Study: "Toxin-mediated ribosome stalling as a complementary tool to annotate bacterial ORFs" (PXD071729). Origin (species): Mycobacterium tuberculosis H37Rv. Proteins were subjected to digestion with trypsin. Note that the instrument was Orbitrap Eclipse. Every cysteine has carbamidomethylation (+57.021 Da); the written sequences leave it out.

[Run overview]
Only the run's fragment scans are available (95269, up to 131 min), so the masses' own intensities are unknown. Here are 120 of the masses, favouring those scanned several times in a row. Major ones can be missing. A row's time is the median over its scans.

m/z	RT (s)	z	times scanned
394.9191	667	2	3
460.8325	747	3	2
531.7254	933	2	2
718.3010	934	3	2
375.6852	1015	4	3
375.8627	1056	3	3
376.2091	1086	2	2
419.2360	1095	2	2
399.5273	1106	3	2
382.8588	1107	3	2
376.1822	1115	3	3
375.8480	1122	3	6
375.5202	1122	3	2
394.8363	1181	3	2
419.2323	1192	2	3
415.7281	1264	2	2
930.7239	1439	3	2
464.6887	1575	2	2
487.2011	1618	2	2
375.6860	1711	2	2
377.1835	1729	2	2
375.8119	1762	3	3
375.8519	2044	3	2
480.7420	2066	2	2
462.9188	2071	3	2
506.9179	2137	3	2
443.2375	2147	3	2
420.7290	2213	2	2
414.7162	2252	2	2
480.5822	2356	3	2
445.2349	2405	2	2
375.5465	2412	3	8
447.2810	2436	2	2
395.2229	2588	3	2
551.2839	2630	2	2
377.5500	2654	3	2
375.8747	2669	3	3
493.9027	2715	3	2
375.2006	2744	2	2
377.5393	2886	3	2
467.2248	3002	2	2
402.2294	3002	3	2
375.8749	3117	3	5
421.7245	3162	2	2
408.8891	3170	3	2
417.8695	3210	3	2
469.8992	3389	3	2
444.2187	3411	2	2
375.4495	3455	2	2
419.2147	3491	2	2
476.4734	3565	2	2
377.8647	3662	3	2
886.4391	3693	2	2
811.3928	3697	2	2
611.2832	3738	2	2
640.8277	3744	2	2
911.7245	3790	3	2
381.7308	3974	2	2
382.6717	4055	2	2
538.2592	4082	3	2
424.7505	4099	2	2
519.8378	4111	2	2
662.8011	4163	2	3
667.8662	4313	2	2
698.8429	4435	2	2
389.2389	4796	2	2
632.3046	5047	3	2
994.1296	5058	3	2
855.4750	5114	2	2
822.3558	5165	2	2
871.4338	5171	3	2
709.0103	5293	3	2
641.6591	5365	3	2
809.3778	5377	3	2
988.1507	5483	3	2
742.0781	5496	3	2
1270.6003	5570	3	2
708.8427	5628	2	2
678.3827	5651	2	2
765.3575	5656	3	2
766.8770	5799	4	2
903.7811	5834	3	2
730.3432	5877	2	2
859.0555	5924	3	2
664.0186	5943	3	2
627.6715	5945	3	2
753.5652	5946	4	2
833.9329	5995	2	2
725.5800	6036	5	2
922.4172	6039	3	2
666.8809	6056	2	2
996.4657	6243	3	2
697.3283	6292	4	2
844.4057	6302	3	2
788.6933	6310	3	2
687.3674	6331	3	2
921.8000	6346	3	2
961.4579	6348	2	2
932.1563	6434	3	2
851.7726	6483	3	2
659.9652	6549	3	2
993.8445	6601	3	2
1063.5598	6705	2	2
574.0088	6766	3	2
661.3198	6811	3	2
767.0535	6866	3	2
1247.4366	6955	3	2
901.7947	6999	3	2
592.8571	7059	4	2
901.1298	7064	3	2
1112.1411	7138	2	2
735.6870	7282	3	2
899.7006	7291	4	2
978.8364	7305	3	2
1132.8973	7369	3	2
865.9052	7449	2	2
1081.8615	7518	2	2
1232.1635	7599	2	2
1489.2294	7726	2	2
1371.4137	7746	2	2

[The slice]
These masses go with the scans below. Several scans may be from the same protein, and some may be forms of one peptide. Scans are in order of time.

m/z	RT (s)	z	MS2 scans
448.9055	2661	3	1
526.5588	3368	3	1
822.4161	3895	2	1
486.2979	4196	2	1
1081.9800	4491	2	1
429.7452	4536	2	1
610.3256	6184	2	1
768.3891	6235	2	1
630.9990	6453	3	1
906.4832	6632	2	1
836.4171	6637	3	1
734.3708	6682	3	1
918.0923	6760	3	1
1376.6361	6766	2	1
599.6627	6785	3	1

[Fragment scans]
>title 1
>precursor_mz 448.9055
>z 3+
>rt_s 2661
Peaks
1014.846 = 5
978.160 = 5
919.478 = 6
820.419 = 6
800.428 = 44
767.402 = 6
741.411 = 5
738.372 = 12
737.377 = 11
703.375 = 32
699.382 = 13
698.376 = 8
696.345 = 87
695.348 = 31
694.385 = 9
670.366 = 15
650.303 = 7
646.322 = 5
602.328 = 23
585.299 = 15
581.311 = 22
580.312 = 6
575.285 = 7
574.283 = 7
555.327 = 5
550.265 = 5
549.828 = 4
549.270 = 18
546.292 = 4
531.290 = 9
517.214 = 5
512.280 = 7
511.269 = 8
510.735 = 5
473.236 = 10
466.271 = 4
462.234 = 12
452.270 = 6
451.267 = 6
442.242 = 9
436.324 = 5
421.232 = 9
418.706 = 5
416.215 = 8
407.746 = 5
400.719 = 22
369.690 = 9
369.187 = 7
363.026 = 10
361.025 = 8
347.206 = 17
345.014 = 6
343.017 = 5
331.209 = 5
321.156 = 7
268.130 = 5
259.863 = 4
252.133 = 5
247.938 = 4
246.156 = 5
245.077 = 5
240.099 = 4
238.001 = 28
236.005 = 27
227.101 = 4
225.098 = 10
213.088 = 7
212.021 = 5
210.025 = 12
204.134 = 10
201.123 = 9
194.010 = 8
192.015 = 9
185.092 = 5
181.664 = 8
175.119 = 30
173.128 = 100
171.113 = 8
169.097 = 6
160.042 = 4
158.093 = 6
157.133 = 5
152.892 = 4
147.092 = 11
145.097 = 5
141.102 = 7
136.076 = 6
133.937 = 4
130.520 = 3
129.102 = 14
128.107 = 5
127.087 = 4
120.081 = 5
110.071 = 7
Peak labels: y1 +R at 175.119, y3 +AT at 347.206, y4 +D at 462.234, y5 +S at 549.270, y6 +T at 650.303, y8 +GL at 820.419, y9 +V at 919.478, b2 +SL at 201.123, b6 at 581.311, b7 +L at 694.385, b12^2 at 585.299, y1-17 at 158.093, a2 at 173.128, imm H at 110.071
Putative peptide: SLSHVGLTSDATR with an M+1 precursor 90%

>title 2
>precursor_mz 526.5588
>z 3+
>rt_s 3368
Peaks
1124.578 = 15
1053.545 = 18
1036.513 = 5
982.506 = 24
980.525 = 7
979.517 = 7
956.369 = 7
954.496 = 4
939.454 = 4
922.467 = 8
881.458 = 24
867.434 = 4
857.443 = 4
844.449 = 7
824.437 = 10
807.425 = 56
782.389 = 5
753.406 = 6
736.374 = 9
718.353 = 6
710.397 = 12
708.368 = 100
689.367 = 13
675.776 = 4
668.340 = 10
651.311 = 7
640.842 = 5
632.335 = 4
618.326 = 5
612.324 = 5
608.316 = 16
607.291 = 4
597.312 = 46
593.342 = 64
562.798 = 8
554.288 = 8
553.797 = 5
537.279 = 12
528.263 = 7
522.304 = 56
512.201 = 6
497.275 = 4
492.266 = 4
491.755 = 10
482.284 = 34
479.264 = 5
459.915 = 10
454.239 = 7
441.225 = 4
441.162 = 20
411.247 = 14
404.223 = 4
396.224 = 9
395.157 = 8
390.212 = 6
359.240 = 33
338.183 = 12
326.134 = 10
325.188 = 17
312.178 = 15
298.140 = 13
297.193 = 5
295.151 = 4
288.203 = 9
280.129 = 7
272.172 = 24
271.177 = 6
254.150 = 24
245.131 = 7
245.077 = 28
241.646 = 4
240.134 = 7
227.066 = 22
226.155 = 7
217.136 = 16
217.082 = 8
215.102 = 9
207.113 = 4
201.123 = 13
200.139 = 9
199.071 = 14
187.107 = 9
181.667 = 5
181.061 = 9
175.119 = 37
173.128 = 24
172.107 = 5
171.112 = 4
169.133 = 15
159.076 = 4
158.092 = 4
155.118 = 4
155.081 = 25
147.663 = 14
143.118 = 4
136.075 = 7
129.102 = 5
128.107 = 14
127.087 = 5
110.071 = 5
Peak labels: y1 +R at 175.119, y2 +Y at 338.183, y7 at 956.369, y11^2 at 675.776, y1-17 at 158.092, a2 at 200.139, a3 at 271.177, imm H at 110.071, imm Y at 136.075
Putative peptide: NIAGEHSDWDDYR 90%
Likely co-fragmented peptide: VTPGVAATGNLDAVHR [z=3] - b2 at 201.123, y2 at 312.178, y3 at 411.247, y4 at 482.284, y5 at 597.312, y6 at 710.397, y7 at 824.437, y8 at 881.458, y9 at 982.506, y10 at 1053.545, y11 at 1124.578

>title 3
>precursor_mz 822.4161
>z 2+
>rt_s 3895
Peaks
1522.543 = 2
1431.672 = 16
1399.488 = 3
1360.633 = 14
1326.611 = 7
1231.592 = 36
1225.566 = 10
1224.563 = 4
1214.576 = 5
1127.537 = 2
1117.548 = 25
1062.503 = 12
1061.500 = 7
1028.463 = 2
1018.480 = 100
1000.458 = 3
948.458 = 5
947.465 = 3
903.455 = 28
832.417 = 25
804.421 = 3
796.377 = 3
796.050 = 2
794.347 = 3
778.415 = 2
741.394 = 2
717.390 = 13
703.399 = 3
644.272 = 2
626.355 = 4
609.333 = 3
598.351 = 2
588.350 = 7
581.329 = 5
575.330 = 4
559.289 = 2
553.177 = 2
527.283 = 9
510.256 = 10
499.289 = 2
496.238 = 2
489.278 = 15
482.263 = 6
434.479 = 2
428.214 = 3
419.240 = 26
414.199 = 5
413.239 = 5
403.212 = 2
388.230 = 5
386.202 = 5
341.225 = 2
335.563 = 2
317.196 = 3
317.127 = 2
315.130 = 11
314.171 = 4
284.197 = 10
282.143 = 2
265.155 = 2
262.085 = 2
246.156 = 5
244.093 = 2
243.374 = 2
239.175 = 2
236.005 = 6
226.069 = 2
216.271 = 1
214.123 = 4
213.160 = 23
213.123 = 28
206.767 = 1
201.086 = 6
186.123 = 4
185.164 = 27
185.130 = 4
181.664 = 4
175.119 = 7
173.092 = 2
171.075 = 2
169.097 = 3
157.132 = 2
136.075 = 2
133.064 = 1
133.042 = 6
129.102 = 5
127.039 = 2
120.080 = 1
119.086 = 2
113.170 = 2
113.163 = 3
Peak labels: y1 +R at 175.119, y2 +A at 246.156, y3 +A at 317.196, y4 +A at 388.230, y5 +T at 489.278, y6 +V at 588.350, y7 +E at 717.390, y8 +D at 832.417, y9 +A at 903.455, y10 +D at 1018.480, y11 +V at 1117.548, y12 +N at 1231.592, y13 +E at 1360.633, y14 +A at 1431.672, b2 +VL at 213.160, b3 +A at 284.197, b4 +E at 413.239, b5 +N at 527.283, b6 +V at 626.355, y12-17 at 1214.576, b5-17 at 510.256, a2 at 185.164, a5 at 499.289, LA-28 internal at 157.132, TA internal at 173.092, LA internal at 185.130, AE internal at 201.086, EN internal at 244.093, LAE internal at 314.171, AEN internal at 315.130, AENV internal at 414.199, LAEN internal at 428.214
Putative peptide: VLAENVDADEVTAAAR 99%
Likely co-fragmented peptide: GVCTYNDEQGVPFR [z=2] - b3 at 317.127, y3 at 419.240, y5 at 575.330, y8 at 947.465, y9 at 1061.500, y10 at 1224.563

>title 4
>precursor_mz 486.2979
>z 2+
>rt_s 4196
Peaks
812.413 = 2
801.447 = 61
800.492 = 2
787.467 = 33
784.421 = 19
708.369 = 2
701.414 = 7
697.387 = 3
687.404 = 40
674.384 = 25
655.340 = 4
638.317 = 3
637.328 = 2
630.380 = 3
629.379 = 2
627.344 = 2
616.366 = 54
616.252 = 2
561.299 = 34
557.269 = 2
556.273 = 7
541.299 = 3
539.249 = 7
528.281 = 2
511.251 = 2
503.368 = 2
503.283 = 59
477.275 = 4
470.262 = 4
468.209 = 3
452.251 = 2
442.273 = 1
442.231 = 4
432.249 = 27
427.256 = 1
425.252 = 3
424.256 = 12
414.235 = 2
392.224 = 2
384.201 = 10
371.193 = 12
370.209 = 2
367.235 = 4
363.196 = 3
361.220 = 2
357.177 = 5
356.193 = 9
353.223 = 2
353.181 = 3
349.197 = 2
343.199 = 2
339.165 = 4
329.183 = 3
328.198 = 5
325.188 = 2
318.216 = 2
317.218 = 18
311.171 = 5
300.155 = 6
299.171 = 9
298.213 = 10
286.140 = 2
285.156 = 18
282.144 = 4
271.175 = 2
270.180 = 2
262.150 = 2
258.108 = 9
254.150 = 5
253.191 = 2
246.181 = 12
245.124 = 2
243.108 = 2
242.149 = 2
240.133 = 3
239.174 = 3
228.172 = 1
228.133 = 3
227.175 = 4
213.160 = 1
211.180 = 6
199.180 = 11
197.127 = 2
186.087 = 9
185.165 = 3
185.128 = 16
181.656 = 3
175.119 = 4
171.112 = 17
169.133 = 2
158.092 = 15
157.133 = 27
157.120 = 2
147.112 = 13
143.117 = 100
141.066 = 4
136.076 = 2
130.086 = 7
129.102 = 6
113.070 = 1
Peak labels: y1 +R at 175.119, y2 +S at 262.150, y3 +V at 361.220, y5 +EA at 561.299, y6 +I at 674.384, y7 +L at 787.467, b2 +AI at 185.128, b3 +L at 298.213, y1-17 at 158.092, y2-17 at 245.124, y6-17^2 at 329.183, a2 at 157.133, EAV-18 internal at 282.144, EAV internal at 300.155, LIEA internal at 427.256
Putative peptide: AILIEAVSR 99%
Likely co-fragmented peptide: GLNALADAVK [z=2] - y1 at 147.112, b2 at 171.112, y2 at 246.181, b3 at 285.156, y3 at 317.218, b4 at 356.193, y5 at 503.283, y6 at 616.366, b7 at 655.340, y7 at 687.404, y8 at 801.447

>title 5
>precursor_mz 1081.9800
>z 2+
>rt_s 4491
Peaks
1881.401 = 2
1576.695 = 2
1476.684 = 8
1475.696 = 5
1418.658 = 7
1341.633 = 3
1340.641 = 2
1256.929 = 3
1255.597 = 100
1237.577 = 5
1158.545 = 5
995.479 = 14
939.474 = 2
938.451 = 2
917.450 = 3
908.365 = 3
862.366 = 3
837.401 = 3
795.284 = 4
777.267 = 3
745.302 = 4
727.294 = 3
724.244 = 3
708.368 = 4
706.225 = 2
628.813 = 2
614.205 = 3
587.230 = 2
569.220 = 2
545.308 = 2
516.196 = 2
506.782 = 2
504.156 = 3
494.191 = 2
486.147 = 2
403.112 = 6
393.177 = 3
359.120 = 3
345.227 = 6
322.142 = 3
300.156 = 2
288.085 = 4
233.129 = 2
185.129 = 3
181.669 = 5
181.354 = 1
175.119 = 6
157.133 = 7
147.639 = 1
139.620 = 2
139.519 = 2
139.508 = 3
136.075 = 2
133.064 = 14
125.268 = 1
Peak labels: y1 +R at 175.119, y3 +AV at 345.227, y5 +AE at 545.308, y6 +Y at 708.368, y8 +TE at 938.451, y9 +G at 995.479, y10 +Y at 1158.545, y11 +P at 1255.597, y12 +Y at 1418.658, y13 +G at 1475.696, b2 +AI at 185.129, b3 +D at 300.156, b6 +DGD at 587.230, b8 +TG at 745.302, b9 +Y at 908.365, y11-18 at 1237.577, b6-18 at 569.220, b8-18 at 727.294, a2 at 157.133, DDG internal at 288.085, TGY internal at 322.142, DDGD internal at 403.112, imm Y at 136.075
Putative peptide: AIDDGDTGYPYGTEYAEAVR 99%

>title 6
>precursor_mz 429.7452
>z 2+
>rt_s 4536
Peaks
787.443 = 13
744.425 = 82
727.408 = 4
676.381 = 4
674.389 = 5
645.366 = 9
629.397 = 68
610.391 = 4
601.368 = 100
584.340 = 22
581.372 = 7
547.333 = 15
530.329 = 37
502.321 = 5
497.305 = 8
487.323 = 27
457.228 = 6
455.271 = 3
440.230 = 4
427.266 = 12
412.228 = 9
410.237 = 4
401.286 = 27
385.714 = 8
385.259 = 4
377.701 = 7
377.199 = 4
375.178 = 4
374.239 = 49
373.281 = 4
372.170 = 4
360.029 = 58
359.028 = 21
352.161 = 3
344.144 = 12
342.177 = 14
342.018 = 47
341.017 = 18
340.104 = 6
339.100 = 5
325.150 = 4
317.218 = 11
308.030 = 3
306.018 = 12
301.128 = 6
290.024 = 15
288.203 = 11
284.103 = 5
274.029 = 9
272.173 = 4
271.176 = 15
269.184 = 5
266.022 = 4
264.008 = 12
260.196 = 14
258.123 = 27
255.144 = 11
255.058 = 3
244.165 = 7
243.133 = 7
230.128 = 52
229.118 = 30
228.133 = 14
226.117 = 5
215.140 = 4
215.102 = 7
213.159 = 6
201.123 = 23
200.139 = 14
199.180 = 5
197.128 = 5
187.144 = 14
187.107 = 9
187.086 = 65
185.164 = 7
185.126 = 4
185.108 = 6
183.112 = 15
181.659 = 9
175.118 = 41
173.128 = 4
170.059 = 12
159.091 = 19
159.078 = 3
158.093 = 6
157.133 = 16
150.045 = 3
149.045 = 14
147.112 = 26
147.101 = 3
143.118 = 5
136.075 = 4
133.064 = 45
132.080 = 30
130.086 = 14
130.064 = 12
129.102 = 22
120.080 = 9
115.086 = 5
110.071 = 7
Peak labels: y1 +K at 147.112, y2 +L at 260.196, y3 +G at 317.218, y4 +G at 374.239, y5 +L at 487.323, y5^2 at 244.165, y6 +N at 601.368, y7 +W at 787.443, b2 +AW at 258.123, b3 +N at 372.170, y1-18 at 129.102, y1-17 at 130.086, y6-17 at 584.340, y7-17^2 at 385.714, a2 at 230.128, LGG internal at 228.133, NLGG internal at 342.177, imm W at 159.091
Putative peptide: AWNLGGLK 99%

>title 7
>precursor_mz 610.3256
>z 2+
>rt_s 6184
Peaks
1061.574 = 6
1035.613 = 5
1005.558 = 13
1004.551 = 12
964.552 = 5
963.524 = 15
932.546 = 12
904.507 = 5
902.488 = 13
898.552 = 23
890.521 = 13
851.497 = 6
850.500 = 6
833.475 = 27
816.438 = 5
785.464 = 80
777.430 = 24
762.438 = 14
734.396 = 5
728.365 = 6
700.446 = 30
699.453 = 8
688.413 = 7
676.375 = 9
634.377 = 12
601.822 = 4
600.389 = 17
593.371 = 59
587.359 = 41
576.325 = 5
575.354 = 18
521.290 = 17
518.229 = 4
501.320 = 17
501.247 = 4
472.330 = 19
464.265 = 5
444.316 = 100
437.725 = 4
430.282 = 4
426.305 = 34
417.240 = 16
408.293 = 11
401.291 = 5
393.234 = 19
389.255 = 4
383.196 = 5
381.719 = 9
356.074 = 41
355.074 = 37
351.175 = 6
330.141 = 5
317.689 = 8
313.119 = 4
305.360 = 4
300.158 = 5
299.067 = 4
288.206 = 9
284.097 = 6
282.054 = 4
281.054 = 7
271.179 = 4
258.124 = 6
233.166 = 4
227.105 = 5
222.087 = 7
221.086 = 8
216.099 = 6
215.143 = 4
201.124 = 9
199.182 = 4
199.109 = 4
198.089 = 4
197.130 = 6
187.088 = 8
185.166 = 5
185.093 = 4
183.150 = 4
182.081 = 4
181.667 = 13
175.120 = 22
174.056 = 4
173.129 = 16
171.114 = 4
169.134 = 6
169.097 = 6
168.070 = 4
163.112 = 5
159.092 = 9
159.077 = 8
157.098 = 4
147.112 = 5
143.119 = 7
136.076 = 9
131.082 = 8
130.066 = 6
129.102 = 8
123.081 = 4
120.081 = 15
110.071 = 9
Peak labels: y1 +R at 175.120, y2 +L at 288.206, y3 +L at 401.291, y4 +A at 472.330, y5 +D at 587.359, y6 +L at 700.446, y7 +W(kyn) at 890.521, y8 +N at 1004.551, y9 +G at 1061.574, b2 +TG at 159.077, b3 +G at 216.099, b4 +N at 330.141, y2-17 at 271.179, b3-18 at 198.089, b4-17 at 313.119, a2 at 131.082, parent-17^2 at 601.822, imm W at 159.092, y8+i at 1005.558
Putative peptide: TGGNW(kyn)LDALLR 90%

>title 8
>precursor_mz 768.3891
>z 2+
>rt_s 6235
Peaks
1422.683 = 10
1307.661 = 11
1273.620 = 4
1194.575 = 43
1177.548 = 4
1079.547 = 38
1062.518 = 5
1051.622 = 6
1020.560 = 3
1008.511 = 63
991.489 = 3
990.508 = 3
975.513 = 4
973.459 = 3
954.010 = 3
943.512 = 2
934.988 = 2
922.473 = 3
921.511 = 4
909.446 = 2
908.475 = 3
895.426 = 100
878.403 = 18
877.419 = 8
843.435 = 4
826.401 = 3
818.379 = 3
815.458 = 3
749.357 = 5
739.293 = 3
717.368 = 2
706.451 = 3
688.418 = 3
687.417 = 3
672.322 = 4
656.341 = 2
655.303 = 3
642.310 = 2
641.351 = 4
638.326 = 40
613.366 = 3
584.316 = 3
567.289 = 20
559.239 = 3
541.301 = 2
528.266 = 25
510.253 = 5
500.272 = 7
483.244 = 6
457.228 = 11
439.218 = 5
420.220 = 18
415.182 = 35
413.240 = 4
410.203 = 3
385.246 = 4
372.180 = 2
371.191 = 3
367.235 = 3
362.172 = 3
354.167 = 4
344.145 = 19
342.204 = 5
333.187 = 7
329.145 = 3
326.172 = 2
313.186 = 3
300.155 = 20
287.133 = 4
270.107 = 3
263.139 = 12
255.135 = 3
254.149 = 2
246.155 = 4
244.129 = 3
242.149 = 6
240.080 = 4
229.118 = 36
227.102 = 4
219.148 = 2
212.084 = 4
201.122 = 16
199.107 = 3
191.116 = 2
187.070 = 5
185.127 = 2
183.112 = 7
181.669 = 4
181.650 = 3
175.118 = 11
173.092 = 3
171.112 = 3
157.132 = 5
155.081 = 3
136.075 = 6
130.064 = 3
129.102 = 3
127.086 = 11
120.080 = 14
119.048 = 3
Peak labels: y1 +R at 175.118, y2 +A at 246.155, y3 +S at 333.187, y4 +S at 420.220, y5 +F at 567.289, y6 +A at 638.326, y8 +QE at 895.426, y9 +L at 1008.511, y10 +A at 1079.547, y11 +D at 1194.575, y12 +L at 1307.661, y13 +D at 1422.683, b2 +ID at 229.118, b3 +L at 342.204, b4 +D at 457.228, b5 +A at 528.266, b6 +L at 641.351, y7-18 at 749.357, y8-18 at 877.419, y8-17 at 878.403, y9-18 at 990.508, y9-17 at 991.489, y10-17 at 1062.518, y11-17 at 1177.548, b4-18 at 439.218, b5-18 at 510.253, a2 at 201.122, a5 at 500.272, AL-28 internal at 157.132, AL internal at 185.127, DA internal at 187.070, LQ internal at 242.149, LDA internal at 300.155, ALQ internal at 313.186, QEA internal at 329.145, DLD internal at 344.145, LQE internal at 371.191, LDAL internal at 413.240, DLDA internal at 415.182, imm F at 120.080
Putative peptide: IDLDALQEAFSSAR 99%

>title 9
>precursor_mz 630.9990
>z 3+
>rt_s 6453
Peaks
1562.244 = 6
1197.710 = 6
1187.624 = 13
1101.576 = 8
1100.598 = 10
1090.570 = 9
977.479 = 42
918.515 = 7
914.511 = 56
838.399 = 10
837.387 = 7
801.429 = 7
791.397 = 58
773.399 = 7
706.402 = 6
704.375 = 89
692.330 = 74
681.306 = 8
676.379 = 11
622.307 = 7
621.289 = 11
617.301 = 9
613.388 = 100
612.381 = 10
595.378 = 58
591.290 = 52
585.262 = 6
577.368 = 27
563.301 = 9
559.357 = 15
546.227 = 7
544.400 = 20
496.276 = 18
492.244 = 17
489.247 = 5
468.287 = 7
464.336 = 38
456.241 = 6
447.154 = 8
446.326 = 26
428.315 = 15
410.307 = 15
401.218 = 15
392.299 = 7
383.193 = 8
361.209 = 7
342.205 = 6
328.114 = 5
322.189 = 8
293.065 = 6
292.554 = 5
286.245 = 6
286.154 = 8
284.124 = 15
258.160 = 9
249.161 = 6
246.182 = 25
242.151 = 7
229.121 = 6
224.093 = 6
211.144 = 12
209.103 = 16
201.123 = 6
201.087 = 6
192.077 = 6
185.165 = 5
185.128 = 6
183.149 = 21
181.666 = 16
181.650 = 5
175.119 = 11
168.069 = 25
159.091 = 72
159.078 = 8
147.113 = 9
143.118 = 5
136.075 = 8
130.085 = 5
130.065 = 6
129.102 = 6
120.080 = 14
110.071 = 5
Peak labels: y1 +K at 147.113, y2 +V at 246.182, y3 +D at 361.209, y5 +EM at 621.289, y6 +A at 692.330, y7 +V at 791.397, y8 +W at 977.479, y8^2 at 489.247, y9 +L at 1090.570, y10 +P at 1187.624, b2 +AH at 209.103, b6 at 591.290, b7 +L at 704.375, b8 +P at 801.429, b8^2 at 401.218, b9 +L at 914.511, b10 +W at 1100.598, y1-18 at 129.102, y1-17 at 130.085, a7 at 676.379, LP-28 internal at 183.149, AE internal at 201.087, LP internal at 211.144, WV-28 internal at 258.160, PAD internal at 284.124, WV internal at 286.154, PADV internal at 383.193, AEMD internal at 447.154, PADVL internal at 496.276, imm H at 110.071, imm W at 159.091
Putative peptide: AHPADVLPLWVAEMDVK 99%

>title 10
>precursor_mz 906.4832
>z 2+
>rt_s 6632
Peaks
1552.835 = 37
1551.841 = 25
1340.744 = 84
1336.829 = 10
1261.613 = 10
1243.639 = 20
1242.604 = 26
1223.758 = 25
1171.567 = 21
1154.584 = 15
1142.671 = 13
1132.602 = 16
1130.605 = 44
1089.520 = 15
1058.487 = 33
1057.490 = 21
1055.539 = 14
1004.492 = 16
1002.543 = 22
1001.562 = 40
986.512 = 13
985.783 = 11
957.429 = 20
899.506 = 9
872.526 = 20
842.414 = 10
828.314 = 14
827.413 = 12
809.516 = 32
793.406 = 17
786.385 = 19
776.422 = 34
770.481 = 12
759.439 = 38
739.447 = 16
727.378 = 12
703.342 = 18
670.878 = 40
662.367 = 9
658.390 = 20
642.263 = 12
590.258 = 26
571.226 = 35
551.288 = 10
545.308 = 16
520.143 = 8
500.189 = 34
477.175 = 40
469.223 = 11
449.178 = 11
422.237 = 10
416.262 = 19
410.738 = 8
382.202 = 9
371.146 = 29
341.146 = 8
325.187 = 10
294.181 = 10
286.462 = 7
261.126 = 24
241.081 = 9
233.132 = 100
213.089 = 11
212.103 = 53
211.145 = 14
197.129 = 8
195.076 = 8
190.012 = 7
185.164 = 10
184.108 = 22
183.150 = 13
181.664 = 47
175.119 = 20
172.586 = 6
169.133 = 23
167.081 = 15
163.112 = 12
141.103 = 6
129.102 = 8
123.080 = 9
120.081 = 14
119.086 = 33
Peak labels: y1 +R at 175.119, y3 +QL at 416.262, y4 +E at 545.308, y5 +L at 658.390, y6 +T at 759.439, y7 +L at 872.526, y8 +E at 1001.562, y9 +E at 1130.605, y11 +PL at 1340.744, y11^2 at 670.878, y13 +PN at 1551.841, y13^2 at 776.422, b2 +M(ox)I at 261.126, b10 at 1154.584, y11-17^2 at 662.367, b2-64 at 197.129, b3-64 at 294.181, b7-18 at 793.406, a2 at 233.132, IPN internal at 325.187, PNPLE internal at 551.288, y13+i at 1552.835
Putative peptide: M(ox)IPNPLEELTLEQLR 99%

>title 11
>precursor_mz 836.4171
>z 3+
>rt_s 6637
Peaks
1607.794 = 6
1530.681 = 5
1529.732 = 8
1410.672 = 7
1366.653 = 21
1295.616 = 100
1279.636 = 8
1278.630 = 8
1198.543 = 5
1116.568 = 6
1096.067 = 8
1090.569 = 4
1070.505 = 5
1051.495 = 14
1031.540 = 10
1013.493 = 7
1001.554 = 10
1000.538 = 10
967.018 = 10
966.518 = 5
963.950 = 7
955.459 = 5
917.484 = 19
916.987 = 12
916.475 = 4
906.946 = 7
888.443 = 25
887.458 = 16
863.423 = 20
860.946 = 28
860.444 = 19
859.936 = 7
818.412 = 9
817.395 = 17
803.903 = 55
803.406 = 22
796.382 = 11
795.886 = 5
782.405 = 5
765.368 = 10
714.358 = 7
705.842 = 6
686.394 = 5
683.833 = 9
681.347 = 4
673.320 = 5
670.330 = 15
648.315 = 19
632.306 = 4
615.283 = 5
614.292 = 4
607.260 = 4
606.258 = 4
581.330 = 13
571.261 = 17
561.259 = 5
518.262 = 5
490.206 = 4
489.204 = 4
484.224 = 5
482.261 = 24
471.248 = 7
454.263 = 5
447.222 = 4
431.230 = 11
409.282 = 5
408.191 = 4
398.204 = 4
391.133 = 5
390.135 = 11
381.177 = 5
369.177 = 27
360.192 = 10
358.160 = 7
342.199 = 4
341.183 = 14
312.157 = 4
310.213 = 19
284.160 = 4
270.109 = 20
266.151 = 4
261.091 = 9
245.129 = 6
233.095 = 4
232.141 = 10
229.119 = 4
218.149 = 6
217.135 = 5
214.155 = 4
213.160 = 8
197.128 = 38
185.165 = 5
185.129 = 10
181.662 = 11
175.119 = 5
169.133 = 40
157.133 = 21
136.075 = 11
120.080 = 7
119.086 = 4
Peak labels: y1 +R at 175.119, y2 +G at 232.141, y4 +HD at 484.224, y5 +S at 571.261, y6 +V at 670.330, y7 +F at 817.395, y9 +YA at 1051.495, y11 +PF at 1295.616, y11^2 at 648.315, y12 +A at 1366.653, y12^2 at 683.833, y13 +Y at 1529.732, y13^2 at 765.368, y15^2 +PV at 863.423, y16^2 +S at 906.946, y18^2 +VN at 1013.493, b3 +GDP at 270.109, b4 +V at 369.177, b5 +I at 482.261, b6 +V at 581.330, b8 +NS at 782.405, a4 at 341.183, a5 at 454.263, SPV-18 internal at 266.151, SPV internal at 284.160, PVI internal at 310.213, DPV internal at 312.157, PVY internal at 360.192, VNSP internal at 398.204, PFY internal at 408.191, PVIV internal at 409.282, PVYA internal at 431.230, SPVY internal at 447.222, imm F at 120.080, imm Y at 136.075
Putative peptide: GDPVIVNSPVYAPFYAFVSHDGR 99%
Likely co-fragmented peptide: AIMEEVLLPVMYDIPSRDDVAK [z=3] - b2 at 185.129, y2 at 218.149, b6 at 673.320, y8 at 887.458, y9 at 1000.538, y11 at 1278.630

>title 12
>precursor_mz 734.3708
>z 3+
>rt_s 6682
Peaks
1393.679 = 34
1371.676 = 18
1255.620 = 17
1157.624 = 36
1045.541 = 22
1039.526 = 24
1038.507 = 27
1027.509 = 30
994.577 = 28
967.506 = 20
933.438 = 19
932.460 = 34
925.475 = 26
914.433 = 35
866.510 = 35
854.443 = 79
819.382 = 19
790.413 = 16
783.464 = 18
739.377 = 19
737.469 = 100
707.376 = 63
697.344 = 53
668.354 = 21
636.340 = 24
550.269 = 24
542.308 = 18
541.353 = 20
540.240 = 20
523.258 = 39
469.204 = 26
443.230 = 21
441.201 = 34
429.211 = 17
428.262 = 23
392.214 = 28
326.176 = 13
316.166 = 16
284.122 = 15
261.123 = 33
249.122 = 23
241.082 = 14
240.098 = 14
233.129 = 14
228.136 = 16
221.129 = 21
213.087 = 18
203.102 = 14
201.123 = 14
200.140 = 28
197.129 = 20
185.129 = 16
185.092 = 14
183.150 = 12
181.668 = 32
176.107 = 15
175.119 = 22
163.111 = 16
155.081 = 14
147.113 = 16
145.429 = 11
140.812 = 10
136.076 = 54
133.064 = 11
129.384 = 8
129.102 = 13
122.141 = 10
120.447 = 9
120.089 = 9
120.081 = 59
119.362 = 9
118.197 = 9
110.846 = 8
Peak labels: y1 +K at 147.113, y4 +SAS at 392.214, y5 +M at 523.258, y6 +L at 636.340, y7 +A at 707.376, y8 +F at 854.443, y9 +A at 925.475, y10 +N at 1039.526, y14 at 1393.679, y14^2 at 697.344, y20^2 at 1027.509, b2 +FT at 249.122, y1-18 at 129.102, b7-18 at 790.413, a2 at 221.129, PGAEN internal at 469.204, PGAENA internal at 540.240, imm F at 120.081, imm Y at 136.076
Putative peptide: FTPYLSVPGAENAFALMSASK 99%

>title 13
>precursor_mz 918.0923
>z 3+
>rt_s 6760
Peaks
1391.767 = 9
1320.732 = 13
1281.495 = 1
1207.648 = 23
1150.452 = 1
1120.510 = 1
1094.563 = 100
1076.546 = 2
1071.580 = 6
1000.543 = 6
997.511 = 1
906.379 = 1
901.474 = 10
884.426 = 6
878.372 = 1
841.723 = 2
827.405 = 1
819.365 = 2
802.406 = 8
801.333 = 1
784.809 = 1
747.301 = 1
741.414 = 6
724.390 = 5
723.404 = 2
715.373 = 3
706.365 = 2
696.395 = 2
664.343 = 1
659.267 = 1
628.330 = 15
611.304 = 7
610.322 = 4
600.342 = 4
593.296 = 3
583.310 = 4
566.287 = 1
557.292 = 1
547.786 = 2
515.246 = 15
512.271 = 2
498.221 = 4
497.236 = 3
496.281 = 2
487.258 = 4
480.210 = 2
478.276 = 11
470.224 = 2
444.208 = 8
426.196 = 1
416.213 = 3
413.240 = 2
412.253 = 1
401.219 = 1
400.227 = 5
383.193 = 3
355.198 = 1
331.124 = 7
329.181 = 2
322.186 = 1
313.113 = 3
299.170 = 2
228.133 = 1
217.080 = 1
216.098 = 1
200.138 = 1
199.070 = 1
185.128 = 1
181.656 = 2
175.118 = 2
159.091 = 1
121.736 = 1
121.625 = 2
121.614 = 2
Peak labels: y1 +R at 175.118, y4 +GPA at 400.227, y5 +S at 487.258, y6 +L at 600.342, y7 +D at 715.373, y8 +S at 802.406, y9 +V at 901.474, y10 +V at 1000.543, y11 +A at 1071.580, b9 at 906.379, b11 +DE at 1150.452, b12 +M at 1281.495, b6-18 at 659.267, b8-18 at 801.333
Putative peptide: ELGFDDAASDEMTEGLAVVSDLSGPAR 99%
Likely co-fragmented peptide: DTNLALLPIGYADGVFR [z=2] - b2 at 217.080, y2 at 322.186, b3 at 331.124, b4 at 444.208, y4 at 478.276, b5 at 515.246, b6 at 628.330, y6 at 664.343, b7 at 741.414, y7 at 827.405, y8 at 884.426, y9 at 997.511, y10 at 1094.563, y11 at 1207.648, y12 at 1320.732, y13 at 1391.767

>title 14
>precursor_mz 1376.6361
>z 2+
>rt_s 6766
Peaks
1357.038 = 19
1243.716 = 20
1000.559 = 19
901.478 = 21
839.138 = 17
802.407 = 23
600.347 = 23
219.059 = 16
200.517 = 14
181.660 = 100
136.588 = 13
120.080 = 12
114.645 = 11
The same neutral mass as scan 13, in a different charge state and at about the same time. Recurring here: that scan's y6, y8, y9 and y10.
Peak labels: y6 at 600.347, y8 +SD at 802.407, y9 +V at 901.478, y10 +V at 1000.559, imm F at 120.080
Putative peptide: ELGFDDAASDEMTEGLAVVSDLSGPAR 60%

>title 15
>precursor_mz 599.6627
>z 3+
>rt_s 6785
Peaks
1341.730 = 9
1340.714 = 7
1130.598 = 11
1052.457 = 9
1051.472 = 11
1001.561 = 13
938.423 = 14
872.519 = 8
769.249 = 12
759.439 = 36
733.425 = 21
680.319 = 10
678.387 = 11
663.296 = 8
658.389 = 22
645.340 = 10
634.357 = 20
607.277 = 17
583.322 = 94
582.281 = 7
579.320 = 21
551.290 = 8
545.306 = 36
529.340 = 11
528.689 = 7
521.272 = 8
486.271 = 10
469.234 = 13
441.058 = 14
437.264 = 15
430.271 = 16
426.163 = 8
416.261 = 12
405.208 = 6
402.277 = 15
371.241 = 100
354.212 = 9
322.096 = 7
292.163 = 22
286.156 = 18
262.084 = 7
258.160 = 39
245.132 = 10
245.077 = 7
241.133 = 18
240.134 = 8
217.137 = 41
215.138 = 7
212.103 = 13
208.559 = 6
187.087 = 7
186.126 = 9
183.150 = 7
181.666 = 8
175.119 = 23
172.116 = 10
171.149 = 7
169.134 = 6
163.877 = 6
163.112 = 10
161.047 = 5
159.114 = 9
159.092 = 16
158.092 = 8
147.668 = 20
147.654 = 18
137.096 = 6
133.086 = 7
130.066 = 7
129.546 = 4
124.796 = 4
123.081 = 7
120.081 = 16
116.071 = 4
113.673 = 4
Peak labels: y1 +R at 175.119, y3 +QL at 416.261, y4 +E at 545.306, y5 +L at 658.389, y6 +T at 759.439, y7 +L at 872.519, y8 +E at 1001.561, y9 +E at 1130.598, b2 +MI at 245.132, y1-17 at 158.092, a2 at 217.137
Putative peptide: MIPNPLEELTLEQLR with an M+1 precursor 99%

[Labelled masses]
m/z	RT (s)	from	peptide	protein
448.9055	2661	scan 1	SLSHVGLTSDATR with an M+1 precursor	Possible transcriptional regulatory protein (O33269)
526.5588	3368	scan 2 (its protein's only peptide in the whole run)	NIAGEHSDWDDYR	Rv1155 (rests on one peptide)
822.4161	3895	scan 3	VLAENVDADEVTAAAR	Possible transcriptional regulatory protein (O33269)
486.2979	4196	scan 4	AILIEAVSR	Rv2294
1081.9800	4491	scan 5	AIDDGDTGYPYGTEYAEAVR	Rv2294
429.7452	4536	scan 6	AWNLGGLK	Rv2294
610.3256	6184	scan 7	TGGNW(kyn)LDALLR	Rv2294
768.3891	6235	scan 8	IDLDALQEAFSSAR	Rv2294
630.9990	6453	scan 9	AHPADVLPLWVAEMDVK	Rv2294
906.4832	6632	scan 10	M(ox)IPNPLEELTLEQLR	Rv2294
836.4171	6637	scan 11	GDPVIVNSPVYAPFYAFVSHDGR	Rv2294
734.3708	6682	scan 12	FTPYLSVPGAENAFALMSASK	Rv2294
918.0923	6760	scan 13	ELGFDDAASDEMTEGLAVVSDLSGPAR	Rv2294
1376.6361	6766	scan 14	ELGFDDAASDEMTEGLAVVSDLSGPAR (uncertain)	Rv2294, if the peptide is right
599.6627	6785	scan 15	MIPNPLEELTLEQLR with an M+1 precursor	Rv2294

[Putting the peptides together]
- Scans 1 and 3: 2 peptides of Possible transcriptional regulatory protein (Rv0339c, O33269). These scans cover residues 675-703 of its 832 residues.
- Scans 4, 5, 6, 7, 8, 9, 10, 11, 12, 13 and 15: 10 peptides of Putative cystathionine beta-lyase (Rv2294, P9WQ83). These scans cover residues 1-15, 25-41, 53-72, 110-132, 145-158, 217-245, 284-294, 331-357 and 390-398 of its 407 residues. Scan 14 may belong here too.